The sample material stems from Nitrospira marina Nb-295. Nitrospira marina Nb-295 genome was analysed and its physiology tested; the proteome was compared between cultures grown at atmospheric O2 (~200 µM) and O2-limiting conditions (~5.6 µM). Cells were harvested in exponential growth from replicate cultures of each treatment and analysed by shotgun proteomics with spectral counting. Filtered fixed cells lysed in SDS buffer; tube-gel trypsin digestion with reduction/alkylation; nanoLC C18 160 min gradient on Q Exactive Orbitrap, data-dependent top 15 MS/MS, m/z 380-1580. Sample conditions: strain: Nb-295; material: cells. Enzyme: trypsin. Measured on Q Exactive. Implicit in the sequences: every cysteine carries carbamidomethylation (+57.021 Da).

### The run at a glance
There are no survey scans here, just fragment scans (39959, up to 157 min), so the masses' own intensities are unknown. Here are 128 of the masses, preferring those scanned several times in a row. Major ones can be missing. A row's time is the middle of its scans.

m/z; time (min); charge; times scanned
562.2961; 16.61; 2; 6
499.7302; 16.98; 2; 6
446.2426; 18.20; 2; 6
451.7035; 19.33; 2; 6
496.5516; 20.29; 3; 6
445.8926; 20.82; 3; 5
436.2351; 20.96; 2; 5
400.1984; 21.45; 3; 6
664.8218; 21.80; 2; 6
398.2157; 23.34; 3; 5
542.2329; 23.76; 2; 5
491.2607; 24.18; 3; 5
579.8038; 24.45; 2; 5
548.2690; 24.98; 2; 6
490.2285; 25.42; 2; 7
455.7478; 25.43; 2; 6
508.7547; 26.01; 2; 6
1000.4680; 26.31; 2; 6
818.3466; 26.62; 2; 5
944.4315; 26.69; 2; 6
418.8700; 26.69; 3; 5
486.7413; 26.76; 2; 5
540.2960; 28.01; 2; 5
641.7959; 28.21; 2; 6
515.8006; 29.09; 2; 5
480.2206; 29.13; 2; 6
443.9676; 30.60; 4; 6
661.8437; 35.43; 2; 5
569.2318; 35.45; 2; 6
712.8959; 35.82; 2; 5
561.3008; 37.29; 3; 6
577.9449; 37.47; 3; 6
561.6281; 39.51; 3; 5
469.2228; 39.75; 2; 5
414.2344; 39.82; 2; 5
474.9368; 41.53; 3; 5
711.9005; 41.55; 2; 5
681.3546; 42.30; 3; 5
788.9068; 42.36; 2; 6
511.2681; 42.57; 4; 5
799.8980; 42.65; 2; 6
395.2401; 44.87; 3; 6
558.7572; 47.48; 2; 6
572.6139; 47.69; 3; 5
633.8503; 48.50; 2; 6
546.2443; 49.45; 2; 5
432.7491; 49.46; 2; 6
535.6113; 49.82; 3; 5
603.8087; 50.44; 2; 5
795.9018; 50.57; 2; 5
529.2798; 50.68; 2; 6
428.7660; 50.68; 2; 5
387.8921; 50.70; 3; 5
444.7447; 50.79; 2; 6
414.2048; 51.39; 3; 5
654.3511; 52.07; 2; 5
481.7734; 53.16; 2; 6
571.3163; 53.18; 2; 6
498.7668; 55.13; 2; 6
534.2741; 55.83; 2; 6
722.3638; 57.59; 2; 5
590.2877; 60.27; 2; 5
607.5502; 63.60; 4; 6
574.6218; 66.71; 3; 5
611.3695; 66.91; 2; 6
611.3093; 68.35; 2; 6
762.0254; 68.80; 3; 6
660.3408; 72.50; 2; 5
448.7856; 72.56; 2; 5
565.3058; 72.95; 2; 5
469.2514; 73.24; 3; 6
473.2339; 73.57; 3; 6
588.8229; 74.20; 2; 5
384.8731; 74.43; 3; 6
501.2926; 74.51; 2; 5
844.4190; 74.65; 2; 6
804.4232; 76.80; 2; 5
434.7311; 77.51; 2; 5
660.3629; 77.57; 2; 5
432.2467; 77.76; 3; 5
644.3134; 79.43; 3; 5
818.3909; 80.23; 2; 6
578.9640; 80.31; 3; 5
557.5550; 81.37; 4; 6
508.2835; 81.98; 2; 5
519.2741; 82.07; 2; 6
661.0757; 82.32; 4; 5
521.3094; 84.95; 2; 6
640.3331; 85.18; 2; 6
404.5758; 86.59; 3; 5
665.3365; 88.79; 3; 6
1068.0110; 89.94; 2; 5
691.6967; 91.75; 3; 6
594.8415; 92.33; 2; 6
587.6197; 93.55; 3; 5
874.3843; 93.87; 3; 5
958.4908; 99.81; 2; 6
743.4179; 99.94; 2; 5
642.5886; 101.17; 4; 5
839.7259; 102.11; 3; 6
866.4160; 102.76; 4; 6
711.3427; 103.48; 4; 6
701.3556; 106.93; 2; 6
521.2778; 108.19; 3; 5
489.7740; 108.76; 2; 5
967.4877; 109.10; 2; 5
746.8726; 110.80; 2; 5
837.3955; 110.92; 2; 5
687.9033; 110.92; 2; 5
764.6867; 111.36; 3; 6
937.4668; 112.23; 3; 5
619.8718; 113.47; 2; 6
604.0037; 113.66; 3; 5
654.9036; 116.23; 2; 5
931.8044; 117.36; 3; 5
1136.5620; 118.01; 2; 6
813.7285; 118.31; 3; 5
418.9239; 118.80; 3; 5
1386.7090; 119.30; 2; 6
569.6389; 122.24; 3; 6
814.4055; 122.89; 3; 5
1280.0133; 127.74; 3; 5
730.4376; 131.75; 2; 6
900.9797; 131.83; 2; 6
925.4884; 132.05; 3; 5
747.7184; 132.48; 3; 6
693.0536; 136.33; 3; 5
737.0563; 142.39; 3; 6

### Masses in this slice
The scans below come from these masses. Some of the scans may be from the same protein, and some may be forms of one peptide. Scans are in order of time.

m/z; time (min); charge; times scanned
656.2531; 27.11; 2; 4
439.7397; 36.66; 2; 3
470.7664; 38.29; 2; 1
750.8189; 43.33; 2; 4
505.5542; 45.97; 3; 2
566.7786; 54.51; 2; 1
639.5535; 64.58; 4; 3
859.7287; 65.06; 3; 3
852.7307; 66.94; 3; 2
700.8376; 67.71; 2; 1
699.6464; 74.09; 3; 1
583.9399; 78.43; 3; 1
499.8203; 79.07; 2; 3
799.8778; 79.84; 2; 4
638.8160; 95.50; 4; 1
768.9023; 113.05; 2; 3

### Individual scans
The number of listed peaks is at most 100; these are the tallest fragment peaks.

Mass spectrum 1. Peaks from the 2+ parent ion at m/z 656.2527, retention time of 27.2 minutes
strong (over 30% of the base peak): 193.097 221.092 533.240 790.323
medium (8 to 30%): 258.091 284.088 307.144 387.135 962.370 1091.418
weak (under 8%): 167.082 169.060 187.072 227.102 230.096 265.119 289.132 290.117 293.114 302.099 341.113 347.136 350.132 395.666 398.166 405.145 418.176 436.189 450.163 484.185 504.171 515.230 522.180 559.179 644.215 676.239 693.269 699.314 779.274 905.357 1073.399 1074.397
Best match: GYEGDPCPECK
Confidence in the match: 0.99
Source protein: Vitamin B12-dependent ribonucleotide reductase (nrdJ, A0A0K2GCN6, Nitrospira moscoviensis)
Fragment matches:
193.097,a(2)
790.323,y(6)
533.240,y(4)
221.092,b(2)
307.144,y(2)
962.370,y(8)
1091.418,y(9)
258.091,internal-PC
284.088,internal-EGD-H2O
387.135,internal-CPE
693.269,y(5)
302.099,internal-EGD
484.185,internal-PCPE
395.666,y(6)^2
230.096,internal-PC-CO
350.132,b(3)
905.357,y(7)
515.230,y(4)-H2O
418.176,y(3)-H2O
289.132,y(2)-H2O
436.189,y(3)
1074.397,y(9)-NH3
644.215,internal-PCPEC
347.136,y(5)^2
169.060,internal-EG-H2O
1073.399,y(9)-H2O
676.239,y(5)-NH3
265.119,internal-YE-CO
293.114,internal-YE
779.274,b(7)
522.180,b(5)
227.102,internal-PE
290.117,y(2)-NH3
504.171,b(5)-H2O
187.072,internal-EG

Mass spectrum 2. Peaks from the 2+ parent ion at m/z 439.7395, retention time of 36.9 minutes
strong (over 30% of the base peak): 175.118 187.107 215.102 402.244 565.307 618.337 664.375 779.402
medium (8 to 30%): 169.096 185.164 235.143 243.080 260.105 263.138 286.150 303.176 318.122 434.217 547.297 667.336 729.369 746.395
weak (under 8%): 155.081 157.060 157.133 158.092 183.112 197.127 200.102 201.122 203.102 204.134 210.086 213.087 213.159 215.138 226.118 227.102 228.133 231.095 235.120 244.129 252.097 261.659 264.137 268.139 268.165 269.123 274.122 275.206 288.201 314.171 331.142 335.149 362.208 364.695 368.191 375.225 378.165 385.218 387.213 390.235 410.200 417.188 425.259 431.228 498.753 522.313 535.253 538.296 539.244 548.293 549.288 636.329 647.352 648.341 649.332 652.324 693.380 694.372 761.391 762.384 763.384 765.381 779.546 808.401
Best match: VDVYVQR
Confidence in the match: 0.99
Source protein: Putative Nitrite oxidoreductase, alpha subunit (NITMOv2_4033, A0A0K2GIJ5, Nitrospira moscoviensis)
Fragment matches:
565.307,y(4)
664.375,y(5)
779.402,y(6)
215.102,b(2)
402.244,y(3)
175.118,y(1)
187.107,a(2)
286.150,y(2)-NH3
235.143,internal-VY-CO
303.176,y(2)
263.138,internal-VY
547.297,y(4)-H2O
378.165,internal-DVY
158.092,y(1)-NH3
314.171,b(3)
385.218,y(3)-NH3
228.133,internal-VQ
431.228,precursor-NH3^2
647.352,y(5)-NH3
761.391,y(6)-H2O
362.208,internal-VYV

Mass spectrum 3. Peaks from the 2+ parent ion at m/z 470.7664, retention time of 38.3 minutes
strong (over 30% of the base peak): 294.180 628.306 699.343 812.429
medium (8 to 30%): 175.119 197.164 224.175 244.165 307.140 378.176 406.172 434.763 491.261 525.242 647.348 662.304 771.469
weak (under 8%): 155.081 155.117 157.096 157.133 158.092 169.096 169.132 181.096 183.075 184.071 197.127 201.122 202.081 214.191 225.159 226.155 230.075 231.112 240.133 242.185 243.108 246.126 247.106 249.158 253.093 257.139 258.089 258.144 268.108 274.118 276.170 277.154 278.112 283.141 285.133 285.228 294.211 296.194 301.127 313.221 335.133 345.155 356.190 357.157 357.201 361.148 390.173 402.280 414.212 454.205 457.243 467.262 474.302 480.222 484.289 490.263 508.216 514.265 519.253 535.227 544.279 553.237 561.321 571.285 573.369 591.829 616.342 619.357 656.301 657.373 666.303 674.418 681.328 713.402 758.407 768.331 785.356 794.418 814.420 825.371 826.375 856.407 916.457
Best match: KLAGGGYFK
Confidence in the match: 0.99
Source protein: Vitamin B12-dependent ribonucleotide reductase (nrdJ, A0A0K2GCN6, Nitrospira moscoviensis)
Fragment matches:
699.343,y(7)
812.429,y(8)
294.180,y(2)
628.306,y(6)
647.348,b(7)
224.175,b(2)-H2O
225.159,b(2)-NH3
242.185,b(2)
514.265,y(4)
457.243,y(3)
619.357,a(7)
243.108,internal-AGGG
571.285,y(5)
335.133,internal-GGGY
484.289,b(6)
794.418,b(8)
278.112,internal-GGY
313.221,b(3)
214.191,a(2)
276.170,y(2)-H2O
467.262,b(6)-NH3
296.194,b(3)-NH3
285.228,a(3)
277.154,y(2)-NH3

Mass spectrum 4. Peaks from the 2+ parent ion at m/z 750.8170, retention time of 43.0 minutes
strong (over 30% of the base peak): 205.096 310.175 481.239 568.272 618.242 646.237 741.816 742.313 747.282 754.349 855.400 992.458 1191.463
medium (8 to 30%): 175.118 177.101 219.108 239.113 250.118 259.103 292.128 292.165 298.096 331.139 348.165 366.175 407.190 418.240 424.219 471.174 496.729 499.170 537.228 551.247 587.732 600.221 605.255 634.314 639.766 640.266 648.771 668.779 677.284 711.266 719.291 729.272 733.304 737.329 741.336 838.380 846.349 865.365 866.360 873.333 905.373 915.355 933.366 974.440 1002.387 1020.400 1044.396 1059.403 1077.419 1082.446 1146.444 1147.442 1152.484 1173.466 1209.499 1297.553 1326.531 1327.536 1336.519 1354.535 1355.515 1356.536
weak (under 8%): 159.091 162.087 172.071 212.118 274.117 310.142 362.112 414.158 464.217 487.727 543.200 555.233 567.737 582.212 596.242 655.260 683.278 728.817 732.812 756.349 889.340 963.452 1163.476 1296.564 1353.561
Best match: FGSGCHTWSGNYK
Confidence in the match: 0.75
Not ruled out: another sequence or form 0.25
Fragment matches:
310.175,y(2)
855.400,y(7)
568.272,y(5)
754.349,y(6)
992.458,y(8)
1191.463,b(11)
646.237,b(6)
481.239,y(4)
205.096,b(2)
742.313,precursor-NH3^2
618.242,a(6)
747.282,b(7)
741.816,precursor-H2O^2
648.771,y(11)^2
677.284,y(12)^2
1354.535,b(12)
729.272,b(7)-H2O
424.219,y(3)
239.113,internal-HT
915.355,b(8)-H2O
719.291,a(7)
292.128,b(3)
177.101,a(2)
259.103,internal-SGN
933.366,b(8)
1173.466,b(11)-H2O
292.165,y(2)-H2O
605.255,y(10)^2
407.190,y(3)-NH3
551.247,y(5)-NH3
838.380,y(7)-NH3
1020.400,b(9)
640.266,y(11)-NH3^2
668.779,y(12)-NH3^2
974.440,y(8)-H2O
1209.499,y(10)
1327.536,a(12) 13C
496.729,y(8)^2
1152.484,y(9)
298.096,internal-CH
1077.419,b(10)
905.373,a(8)
737.329,y(6)-NH3
331.139,b(4)-H2O
1059.403,b(10)-H2O
1002.387,b(9)-H2O
1336.519,b(12)-H2O
1326.531,a(12)
639.766,y(11)-H2O^2
1353.561,y(12)
567.737,y(9)-H2O^2
274.117,b(3)-H2O
464.217,y(4)-NH3
596.242,b(11)^2
159.091,imm(W)
487.727,y(8)-H2O^2
362.112,internal-GSGC
172.071,internal-GN

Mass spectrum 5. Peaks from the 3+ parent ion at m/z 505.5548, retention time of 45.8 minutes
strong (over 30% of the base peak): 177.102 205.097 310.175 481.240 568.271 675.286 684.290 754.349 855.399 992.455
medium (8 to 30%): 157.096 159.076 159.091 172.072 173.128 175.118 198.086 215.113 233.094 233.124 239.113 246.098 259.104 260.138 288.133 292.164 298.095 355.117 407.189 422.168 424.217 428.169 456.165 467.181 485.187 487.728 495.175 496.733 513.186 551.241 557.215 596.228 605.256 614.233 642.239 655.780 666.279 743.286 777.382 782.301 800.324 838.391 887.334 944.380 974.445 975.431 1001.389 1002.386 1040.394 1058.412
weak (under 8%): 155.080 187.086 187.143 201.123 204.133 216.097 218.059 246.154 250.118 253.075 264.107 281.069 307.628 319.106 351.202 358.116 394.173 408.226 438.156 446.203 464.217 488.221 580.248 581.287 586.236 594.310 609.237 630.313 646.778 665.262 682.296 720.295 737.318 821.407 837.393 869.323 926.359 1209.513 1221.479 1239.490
Best match: FGTGCHTWSGNYK
Confidence in the match: 0.99
Source protein: a variant or close relative of Putative Nitrite oxidoreductase, alpha subunit (NITMOv2_4033, A0A0K2GIJ5, Nitrospira moscoviensis)
Fragment matches:
568.271,y(5)
310.175,y(2)
855.399,y(7)
205.097,b(2)
754.349,y(6)
177.102,a(2)
481.240,y(4)
992.455,y(8)
675.286,y(12)-H2O^2
684.290,y(12)^2
456.165,internal-TGCH
159.091,imm(W)
259.104,internal-SGN
298.095,internal-CH
496.733,y(8)^2
159.076,internal-GT
424.217,y(3)
605.256,y(10)^2
239.113,internal-HT
292.164,y(2)-H2O
288.133,b(3)-H2O
422.168,internal-SGNY
655.780,y(11)^2
198.086,internal-GTG-H2O
974.445,y(8)-H2O
355.117,internal-GCH
551.241,y(5)-NH3
407.189,y(3)-NH3
487.728,y(8)-H2O^2
743.286,b(7)-H2O
975.431,y(8)-NH3
642.239,b(6)-H2O
172.072,internal-GN
319.106,internal-TGC
737.318,y(6)-NH3
837.393,y(7)-H2O
488.221,y(8)-NH3^2
646.778,y(11)-H2O^2
464.217,y(4)-NH3
216.097,internal-GTG
1209.513,y(10)
218.059,internal-GC
187.086,b(2)-H2O

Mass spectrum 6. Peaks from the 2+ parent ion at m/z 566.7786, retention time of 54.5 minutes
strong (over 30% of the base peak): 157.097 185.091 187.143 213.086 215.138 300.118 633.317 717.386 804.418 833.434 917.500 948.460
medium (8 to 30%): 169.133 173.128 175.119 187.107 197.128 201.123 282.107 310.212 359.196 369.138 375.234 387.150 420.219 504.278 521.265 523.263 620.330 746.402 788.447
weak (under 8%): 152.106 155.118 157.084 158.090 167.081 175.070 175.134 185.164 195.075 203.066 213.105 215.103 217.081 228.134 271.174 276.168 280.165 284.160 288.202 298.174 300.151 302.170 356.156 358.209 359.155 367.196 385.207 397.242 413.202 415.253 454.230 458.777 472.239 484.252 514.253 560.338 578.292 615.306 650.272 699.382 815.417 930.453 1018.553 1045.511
Best match: unknown

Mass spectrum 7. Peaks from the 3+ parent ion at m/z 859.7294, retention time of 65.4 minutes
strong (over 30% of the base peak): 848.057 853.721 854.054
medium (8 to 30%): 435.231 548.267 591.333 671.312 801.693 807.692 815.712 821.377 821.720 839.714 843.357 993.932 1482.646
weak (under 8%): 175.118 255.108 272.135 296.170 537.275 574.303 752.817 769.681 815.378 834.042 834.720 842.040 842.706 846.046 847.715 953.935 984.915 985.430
Best match: DRGINDGDYVYVDGNPVDRPYR + a sodium ion in place of a proton (+21.982 Da) (site open)
Confidence in the match: 0.40
Not ruled out: another sequence or form 0.60
Source protein: Putative Nitrite oxidoreductase, alpha subunit (NITMOv2_4033, A0A0K2GIJ5, Nitrospira moscoviensis), if the peptide is right
Fragment matches:
854.054,precursor-NH3^3
853.721,precursor-H2O^3
591.333,y(4)
993.932,b(18)^2
671.312,b(6)
548.267,y(9)^2
843.357,b(8)
1482.646,b(13)
435.231,y(3)
953.935,y(16)^2
175.118,y(1)
984.915,b(18)-H2O^2
574.303,y(4)-NH3
272.135,b(2)
296.170,y(4)^2
255.108,b(2)-NH3

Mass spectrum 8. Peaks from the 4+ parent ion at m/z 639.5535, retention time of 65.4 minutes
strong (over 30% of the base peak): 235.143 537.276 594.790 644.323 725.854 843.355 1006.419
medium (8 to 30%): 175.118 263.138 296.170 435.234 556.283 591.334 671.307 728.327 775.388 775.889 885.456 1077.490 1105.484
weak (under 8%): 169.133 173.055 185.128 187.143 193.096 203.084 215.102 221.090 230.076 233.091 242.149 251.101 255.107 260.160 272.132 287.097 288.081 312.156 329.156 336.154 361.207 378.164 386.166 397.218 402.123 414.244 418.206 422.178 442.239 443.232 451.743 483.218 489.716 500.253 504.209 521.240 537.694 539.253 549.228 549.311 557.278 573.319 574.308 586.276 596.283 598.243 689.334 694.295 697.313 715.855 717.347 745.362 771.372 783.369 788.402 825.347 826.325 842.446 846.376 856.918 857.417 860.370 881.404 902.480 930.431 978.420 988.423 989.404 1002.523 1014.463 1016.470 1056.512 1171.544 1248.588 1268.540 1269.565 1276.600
Best match: DRGINDGDYVYVDGNPVDRPYR
Confidence in the match: 0.98
Source protein: Putative Nitrite oxidoreductase, alpha subunit (NITMOv2_4033, A0A0K2GIJ5, Nitrospira moscoviensis)
Fragment matches:
843.355,b(8)
725.854,y(12)^2
537.276,y(9)^2
1006.419,b(9)
235.143,internal-YV-CO
644.323,y(11)^2
594.790,y(10)^2
591.334,y(4)
1105.484,b(10)
435.234,y(3)
775.889,y(13)^2 13C
671.307,b(6)
296.170,y(4)^2
775.388,y(13)^2
175.118,y(1)
885.456,y(7)-NH3
1077.490,a(10)
263.138,internal-YV
728.327,b(7)
556.283,b(5)
442.239,b(4)
574.308,y(4)-NH3
312.156,internal-PVD
451.743,y(7)^2
978.420,a(9)
689.334,y(5)-NH3
1171.544,y(10)-NH3
443.232,y(7)-NH3^2
1268.540,b(11)
287.097,internal-NDG
826.325,b(8)-NH3
378.164,internal-DYV
402.123,internal-NDGD
173.055,internal-DG
255.107,b(2)-NH3
788.402,y(6)-NH3
272.132,b(2)
386.166,internal-VDGN
422.178,b(8)^2
825.347,b(8)-H2O
857.417,y(14)^2 13C
288.081,internal-DGD
717.347,y(12)-NH3^2
500.253,y(8)-NH3^2
230.076,internal-ND
1056.512,y(9)-NH3
856.918,y(14)^2
414.244,a(4)
329.156,b(3)
418.206,y(3)-NH3
539.253,b(5)-NH3
215.102,internal-VD
902.480,y(7)
573.319,y(4)-H2O
336.154,b(6)^2
586.276,y(10)-NH3^2

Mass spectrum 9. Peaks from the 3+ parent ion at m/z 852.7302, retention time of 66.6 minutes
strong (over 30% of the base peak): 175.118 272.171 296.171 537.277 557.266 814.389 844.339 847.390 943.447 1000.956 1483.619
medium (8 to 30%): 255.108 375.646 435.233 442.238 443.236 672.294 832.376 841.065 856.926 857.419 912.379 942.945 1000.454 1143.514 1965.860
Relative to scan 8, this peptide measures about 0.98 Da heavier. Recurring here: that scan's b(4), y(1), y(3), y(4)^2, y(9)^2 and y(14)^2. Moved by the same mass: scan 8's b(5) to 557.266, b(6) to 672.294, b(8) to 844.339.
Best match: DRGIN[Deamidated]DGDYVYVDGNPVDRPYR
Confidence in the match: 0.90
Source protein: Putative Nitrite oxidoreductase, alpha subunit (NITMOv2_4033, A0A0K2GIJ5, Nitrospira moscoviensis)
Fragment matches:
296.171,y(4)^2
537.277,y(9)^2
557.266,b(5)
814.389,y(21)^3
175.118,y(1)
1483.619,b(13)
943.447,y(16)^2 13C
844.339,b(8)
1000.956,y(17)^2 13C
672.294,b(6)
435.233,y(3)
856.926,y(14)^2
942.945,y(16)^2
1000.454,y(17)^2
442.238,b(4)
443.236,y(7)-NH3^2
255.108,b(2)-NH3

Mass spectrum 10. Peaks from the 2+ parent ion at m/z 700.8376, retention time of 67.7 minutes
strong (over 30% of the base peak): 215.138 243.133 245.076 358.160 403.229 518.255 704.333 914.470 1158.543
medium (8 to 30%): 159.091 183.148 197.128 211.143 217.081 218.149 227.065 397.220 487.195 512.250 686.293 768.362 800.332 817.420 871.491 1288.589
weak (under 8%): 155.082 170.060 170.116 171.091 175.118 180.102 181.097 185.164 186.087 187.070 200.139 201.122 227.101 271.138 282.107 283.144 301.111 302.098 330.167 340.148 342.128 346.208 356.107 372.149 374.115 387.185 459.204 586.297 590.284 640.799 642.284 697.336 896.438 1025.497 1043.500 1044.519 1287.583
Best match: LEDEPLWDGQAK
Confidence in the match: 0.99
Source protein: Alternative thymidylate synthase-like protein (NITMOv2_4862, A0A0K2GJU8, Nitrospira moscoviensis)
Fragment matches:
914.470,y(8)
215.138,a(2)
243.133,b(2)
358.160,b(3)
403.229,y(4)
704.333,y(6)
518.255,y(5)
1158.543,y(10)
245.076,internal-ED
817.420,y(7)
211.143,internal-PL
218.149,y(2)
183.148,internal-PL-CO
227.065,internal-ED-H2O
512.250,internal-PLWD
159.091,imm(W)
487.195,internal-WDGQ
217.081,internal-ED-CO
397.220,internal-PLW
342.128,internal-DEP
1287.583,y(11)
301.111,internal-DGQ
697.336,b(6)
1025.497,y(9)-H2O
340.148,b(3)-H2O
227.101,internal-EP
201.122,y(2)-NH3
346.208,y(3)
374.115,internal-EDE
372.149,internal-DGQA
330.167,a(3)
356.107,internal-EDE-H2O
200.139,y(2)-H2O
186.087,internal-GQ

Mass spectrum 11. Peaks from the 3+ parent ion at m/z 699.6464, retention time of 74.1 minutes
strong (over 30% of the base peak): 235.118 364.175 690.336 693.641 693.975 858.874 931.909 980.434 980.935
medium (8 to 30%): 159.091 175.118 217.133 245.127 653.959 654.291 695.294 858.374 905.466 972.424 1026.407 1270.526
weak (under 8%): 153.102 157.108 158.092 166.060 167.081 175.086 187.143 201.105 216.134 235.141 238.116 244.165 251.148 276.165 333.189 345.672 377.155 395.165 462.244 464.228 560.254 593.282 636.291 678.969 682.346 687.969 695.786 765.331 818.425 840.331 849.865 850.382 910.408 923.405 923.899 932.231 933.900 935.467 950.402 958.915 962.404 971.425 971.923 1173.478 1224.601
Best match: HPFWEETNESKPMWTR plus a sodium ion in place of a proton (+21.982 Da), site not determined
Confidence in the match: 0.90
Source protein: Putative Nitrite oxidoreductase, alpha subunit (NITMOv2_4033, A0A0K2GIJ5, Nitrospira moscoviensis)
Fragment matches:
980.935,y(15)^2 13C
693.975,precursor-NH3^3
980.434,y(15)^2
235.118,b(2)
690.336,y(5)
693.641,precursor-H2O^3
364.175,b(3)-H2O
931.909,y(14)^2
858.874,y(13)^2 13C
175.118,y(1)
858.374,y(13)^2
217.133,internal-PF-CO
654.291,y(15)^3 13C
159.091,imm(W)
245.127,internal-PF
695.294,b(11)-H2O^2
905.466,y(7)
653.959,y(15)^3
972.424,y(15)-NH3^2 13C
636.291,y(10)^2
462.244,y(3)
971.923,y(15)-NH3^2
695.786,b(11)-NH3^2
765.331,y(12)^2
849.865,y(13)-NH3^2
593.282,y(4)
971.425,y(15)-H2O^2
818.425,y(6)
216.134,internal-SK
345.672,y(5)^2
276.165,y(2)
158.092,y(1)-NH3
157.108,y(1)-H2O

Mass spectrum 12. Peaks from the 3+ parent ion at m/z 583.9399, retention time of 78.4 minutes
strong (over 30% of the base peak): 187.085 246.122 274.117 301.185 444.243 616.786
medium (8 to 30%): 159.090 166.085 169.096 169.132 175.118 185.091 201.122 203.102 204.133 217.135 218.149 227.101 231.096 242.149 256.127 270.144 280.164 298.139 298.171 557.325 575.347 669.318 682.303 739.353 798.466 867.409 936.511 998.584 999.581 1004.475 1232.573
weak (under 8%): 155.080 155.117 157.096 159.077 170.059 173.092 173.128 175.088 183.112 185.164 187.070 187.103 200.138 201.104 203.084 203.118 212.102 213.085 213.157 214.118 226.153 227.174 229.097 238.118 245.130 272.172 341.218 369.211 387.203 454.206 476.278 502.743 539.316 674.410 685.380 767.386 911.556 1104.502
Best match: SWLMPMHQTDSLPGK plus a sodium ion in place of a proton (+21.982 Da), site not determined
Confidence in the match: 0.90
Source protein: Putative Nitrite oxidoreductase, alpha subunit (NITMOv2_4033, A0A0K2GIJ5, Nitrospira moscoviensis)
Fragment matches:
246.122,a(2)
274.117,b(2)
301.185,y(3)
616.786,y(11)^2
1004.475,y(9)
159.090,imm(W)
1232.573,y(11)
867.409,y(8)
739.353,y(7)
204.133,y(2)
242.149,y(5)-H2O^2
682.303,y(12)^2
387.203,b(3)
502.743,y(9)^2

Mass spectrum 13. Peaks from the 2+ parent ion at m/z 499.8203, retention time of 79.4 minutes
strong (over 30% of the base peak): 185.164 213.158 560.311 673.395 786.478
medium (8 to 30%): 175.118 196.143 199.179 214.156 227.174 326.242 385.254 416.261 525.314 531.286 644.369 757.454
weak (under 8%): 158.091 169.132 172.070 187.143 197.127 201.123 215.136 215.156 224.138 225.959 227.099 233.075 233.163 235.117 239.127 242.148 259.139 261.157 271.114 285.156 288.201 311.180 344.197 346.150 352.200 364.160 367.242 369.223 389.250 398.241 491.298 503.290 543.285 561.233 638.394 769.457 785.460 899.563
Best match: VILIGNLTR
Confidence in the match: 0.99
Source protein: Single-stranded DNA-binding protein (ssb, A0A0K2G806, Nitrospira moscoviensis)
Fragment matches:
786.478,y(7)
185.164,a(2)
560.311,y(5)
673.395,y(6)
213.158,b(2)
199.179,internal-IL-CO
175.118,y(1)
326.242,b(3)
227.174,internal-IL
197.127,internal-LT-H2O
899.563,y(8)
285.156,internal-IGN
158.091,y(1)-NH3
543.285,y(5)-NH3
187.143,internal-LT-CO
503.290,y(4)
259.139,y(2)-NH3
769.457,y(7)-NH3
172.070,internal-GN
398.241,internal-LIGN
389.250,y(3)
215.136,internal-LT

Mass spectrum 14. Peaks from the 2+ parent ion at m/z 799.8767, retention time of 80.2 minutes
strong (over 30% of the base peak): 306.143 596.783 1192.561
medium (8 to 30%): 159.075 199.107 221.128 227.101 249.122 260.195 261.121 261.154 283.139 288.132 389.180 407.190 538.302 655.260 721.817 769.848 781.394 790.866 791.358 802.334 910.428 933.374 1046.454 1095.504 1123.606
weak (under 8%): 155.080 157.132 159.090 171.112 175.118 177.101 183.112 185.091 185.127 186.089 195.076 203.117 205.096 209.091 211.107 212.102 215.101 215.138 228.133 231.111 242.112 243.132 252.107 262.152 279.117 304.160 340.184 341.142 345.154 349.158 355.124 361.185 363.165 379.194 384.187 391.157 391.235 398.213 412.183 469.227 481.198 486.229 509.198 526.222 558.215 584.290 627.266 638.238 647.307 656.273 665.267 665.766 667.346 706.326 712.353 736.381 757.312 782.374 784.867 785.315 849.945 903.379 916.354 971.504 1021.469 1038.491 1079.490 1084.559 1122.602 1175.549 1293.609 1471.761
Best match: TGFTPGQENEFMIK
Confidence in the match: 0.99
Source protein: Putative Nitrite oxidoreductase, alpha subunit (NITMOv2_4033, A0A0K2GIJ5, Nitrospira moscoviensis)
Fragment matches:
1192.561,y(10)
306.143,b(3)
596.783,y(10)^2
249.122,internal-FT
1095.504,y(9)
407.190,b(4)
791.358,precursor-NH3^2
199.107,internal-TP
389.180,b(4)-H2O
159.075,b(2)
283.139,internal-PGQ
260.195,y(2)
910.428,y(7)
655.260,internal-PGQENE
538.302,y(4)
288.132,b(3)-H2O
790.866,precursor-H2O^2
221.128,internal-FT-CO
781.394,y(6)
412.183,internal-PGQE
647.307,y(11)^2
1293.609,y(11)
391.235,y(3)
1038.491,y(8)
667.346,y(5)
526.222,internal-PGQEN
231.111,internal-FT-H2O
205.096,internal-GF
155.080,internal-PG
1021.469,y(8)-NH3
171.112,internal-TP-CO
279.117,internal-FM
177.101,internal-GF-CO
486.229,b(5)-H2O
391.157,internal-NEF
384.187,internal-TPGQ
379.194,a(4)

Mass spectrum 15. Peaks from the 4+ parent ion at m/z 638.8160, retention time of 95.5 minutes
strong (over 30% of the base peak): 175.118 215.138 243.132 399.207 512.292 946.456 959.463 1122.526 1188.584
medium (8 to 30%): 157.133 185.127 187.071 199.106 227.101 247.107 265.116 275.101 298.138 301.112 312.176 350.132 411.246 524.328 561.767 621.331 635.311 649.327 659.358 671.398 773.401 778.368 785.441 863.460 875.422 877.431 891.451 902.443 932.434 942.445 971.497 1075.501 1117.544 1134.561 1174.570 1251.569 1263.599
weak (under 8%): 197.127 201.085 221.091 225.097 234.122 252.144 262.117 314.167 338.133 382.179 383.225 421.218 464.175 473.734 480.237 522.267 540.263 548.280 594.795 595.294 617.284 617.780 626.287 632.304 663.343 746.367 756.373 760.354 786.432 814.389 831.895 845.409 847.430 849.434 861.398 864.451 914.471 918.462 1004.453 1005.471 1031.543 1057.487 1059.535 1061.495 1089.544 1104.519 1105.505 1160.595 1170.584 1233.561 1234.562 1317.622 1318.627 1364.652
Best match: LESYRVE[Methyl]PEAIEYGENFISHR
Confidence in the match: 0.45
Not ruled out: LESYRVEPE[Methyl]AIEYGENFISHR 0.20; LESYR[Methyl]VEPEAIEYGENFISHR 0.20; another sequence or form 0.15
The peaks do not settle the modification site.
Source protein: a variant or close relative of Putative Nitrite oxidoreductase, alpha subunit (NITMOv2_4033, A0A0K2GIJ5, Nitrospira moscoviensis)
Fragment matches, assuming the first:
215.138,a(2)
399.207,y(3)
243.132,b(2)
959.463,y(8)
1122.526,y(9)
175.118,y(1)
512.292,y(4)
1188.584,b(10)
298.138,internal-PEA
227.101,internal-PE
1251.569,y(10)
312.176,y(2)
649.327,b(5)
773.401,y(6)
891.451,b(7)
659.358,y(5)
157.133,internal-AI-CO
199.106,internal-PE-CO
902.443,y(7)
1117.544,b(9)
561.767,y(9)^2
187.071,internal-GE
185.127,internal-AI
635.311,y(16)^3
301.112,internal-GEN
863.460,a(7)
942.445,y(8)-NH3
350.132,internal-EYG
621.331,a(5)
1234.562,y(10)-H2O 13C
540.263,internal-PEAIE
221.091,internal-YG
1105.505,y(9)-NH3
234.122,internal-NF-CO
1160.595,a(10)
314.167,internal-EAI
382.179,y(3)-NH3
225.097,internal-SH
1233.561,y(10)-H2O
617.780,y(10)-NH3^2
464.175,internal-YGEN
480.237,y(8)^2
617.284,y(10)-H2O^2
756.373,y(6)-NH3
632.304,b(5)-NH3
595.294,b(10)^2 13C
1089.544,a(9)
262.117,internal-NF
201.085,internal-EA
1364.652,y(11)
1104.519,y(9)-H2O
626.287,y(10)^2
594.795,b(10)^2

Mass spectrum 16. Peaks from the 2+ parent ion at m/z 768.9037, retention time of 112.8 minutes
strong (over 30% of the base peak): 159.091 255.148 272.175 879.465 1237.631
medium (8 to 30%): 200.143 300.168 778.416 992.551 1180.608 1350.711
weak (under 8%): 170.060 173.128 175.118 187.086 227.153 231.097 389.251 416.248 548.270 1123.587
Best match: WLGGMLTNFQTIR
Confidence in the match: 0.99
Source protein: Small ribosomal subunit protein uS2 (rpsB, A0ABN7LT10, Nitrospira defluvii)
Fragment matches:
1237.631,y(11)
272.175,a(2)
159.091,imm(W)
879.465,y(7)
992.551,y(8)
778.416,y(6)
1350.711,y(12)
1180.608,y(10)
300.168,b(2)
389.251,y(3)
175.118,y(1)
1123.587,y(9)

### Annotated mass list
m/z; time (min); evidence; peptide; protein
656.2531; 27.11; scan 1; GYEGDPCPECK; nrdJ
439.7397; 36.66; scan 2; VDVYVQR; Putative Nitrite oxidoreductase, alpha subunit (A0A0K2GIJ5)
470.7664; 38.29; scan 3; KLAGGGYFK; nrdJ
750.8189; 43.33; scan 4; FGSGCHTWSGNYK (uncertain); -
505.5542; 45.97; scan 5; FGTGCHTWSGNYK; a variant or close relative of Putative Nitrite oxidoreductase, alpha subunit (A0A0K2GIJ5)
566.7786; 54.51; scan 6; unlabelled; -
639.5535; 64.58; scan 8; DRGINDGDYVYVDGNPVDRPYR; Putative Nitrite oxidoreductase, alpha subunit (A0A0K2GIJ5)
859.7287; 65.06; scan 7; DRGINDGDYVYVDGNPVDRPYR and a sodium ion in place of a proton (+21.982 Da), position not fixed by the fragments (only a guess); Putative Nitrite oxidoreductase, alpha subunit (A0A0K2GIJ5), if the peptide is right
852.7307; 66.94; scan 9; DRGIN[Deamidated]DGDYVYVDGNPVDRPYR; Putative Nitrite oxidoreductase, alpha subunit (A0A0K2GIJ5)
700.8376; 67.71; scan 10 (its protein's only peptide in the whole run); LEDEPLWDGQAK; Alternative thymidylate synthase-like protein (A0A0K2GJU8) (rests on one peptide)
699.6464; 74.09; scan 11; HPFWEETNESKPMWTR with a sodium ion in place of a proton (+21.982 Da) (unlocalised); Putative Nitrite oxidoreductase, alpha subunit (A0A0K2GIJ5)
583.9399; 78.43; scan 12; SWLMPMHQTDSLPGK plus a sodium ion in place of a proton (+21.982 Da), site not determined; Putative Nitrite oxidoreductase, alpha subunit (A0A0K2GIJ5)
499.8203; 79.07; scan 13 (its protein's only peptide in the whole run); VILIGNLTR; ssb (rests on one peptide)
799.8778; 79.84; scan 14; TGFTPGQENEFMIK; Putative Nitrite oxidoreductase, alpha subunit (A0A0K2GIJ5)
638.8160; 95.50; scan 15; LESYRVE[Methyl]PEAIEYGENFISHR (site uncertain); a variant or close relative of Putative Nitrite oxidoreductase, alpha subunit (A0A0K2GIJ5)
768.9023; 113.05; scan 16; WLGGMLTNFQTIR; rpsB

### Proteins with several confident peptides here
- Scans 1 and 3: 2 peptides of Vitamin B12-dependent ribonucleotide reductase (nrdJ, A0A0K2GCN6, Nitrospira moscoviensis). These scans cover residues 686-694 and 1143-1153 of its 1176 residues.
- Scans 2, 5, 8, 9, 11, 12, 14 and 15: 7 peptides of Putative Nitrite oxidoreductase, alpha subunit (NITMOv2_4033, A0A0K2GIJ5, Nitrospira moscoviensis) or of its close relatives. Scan 7 may belong here too.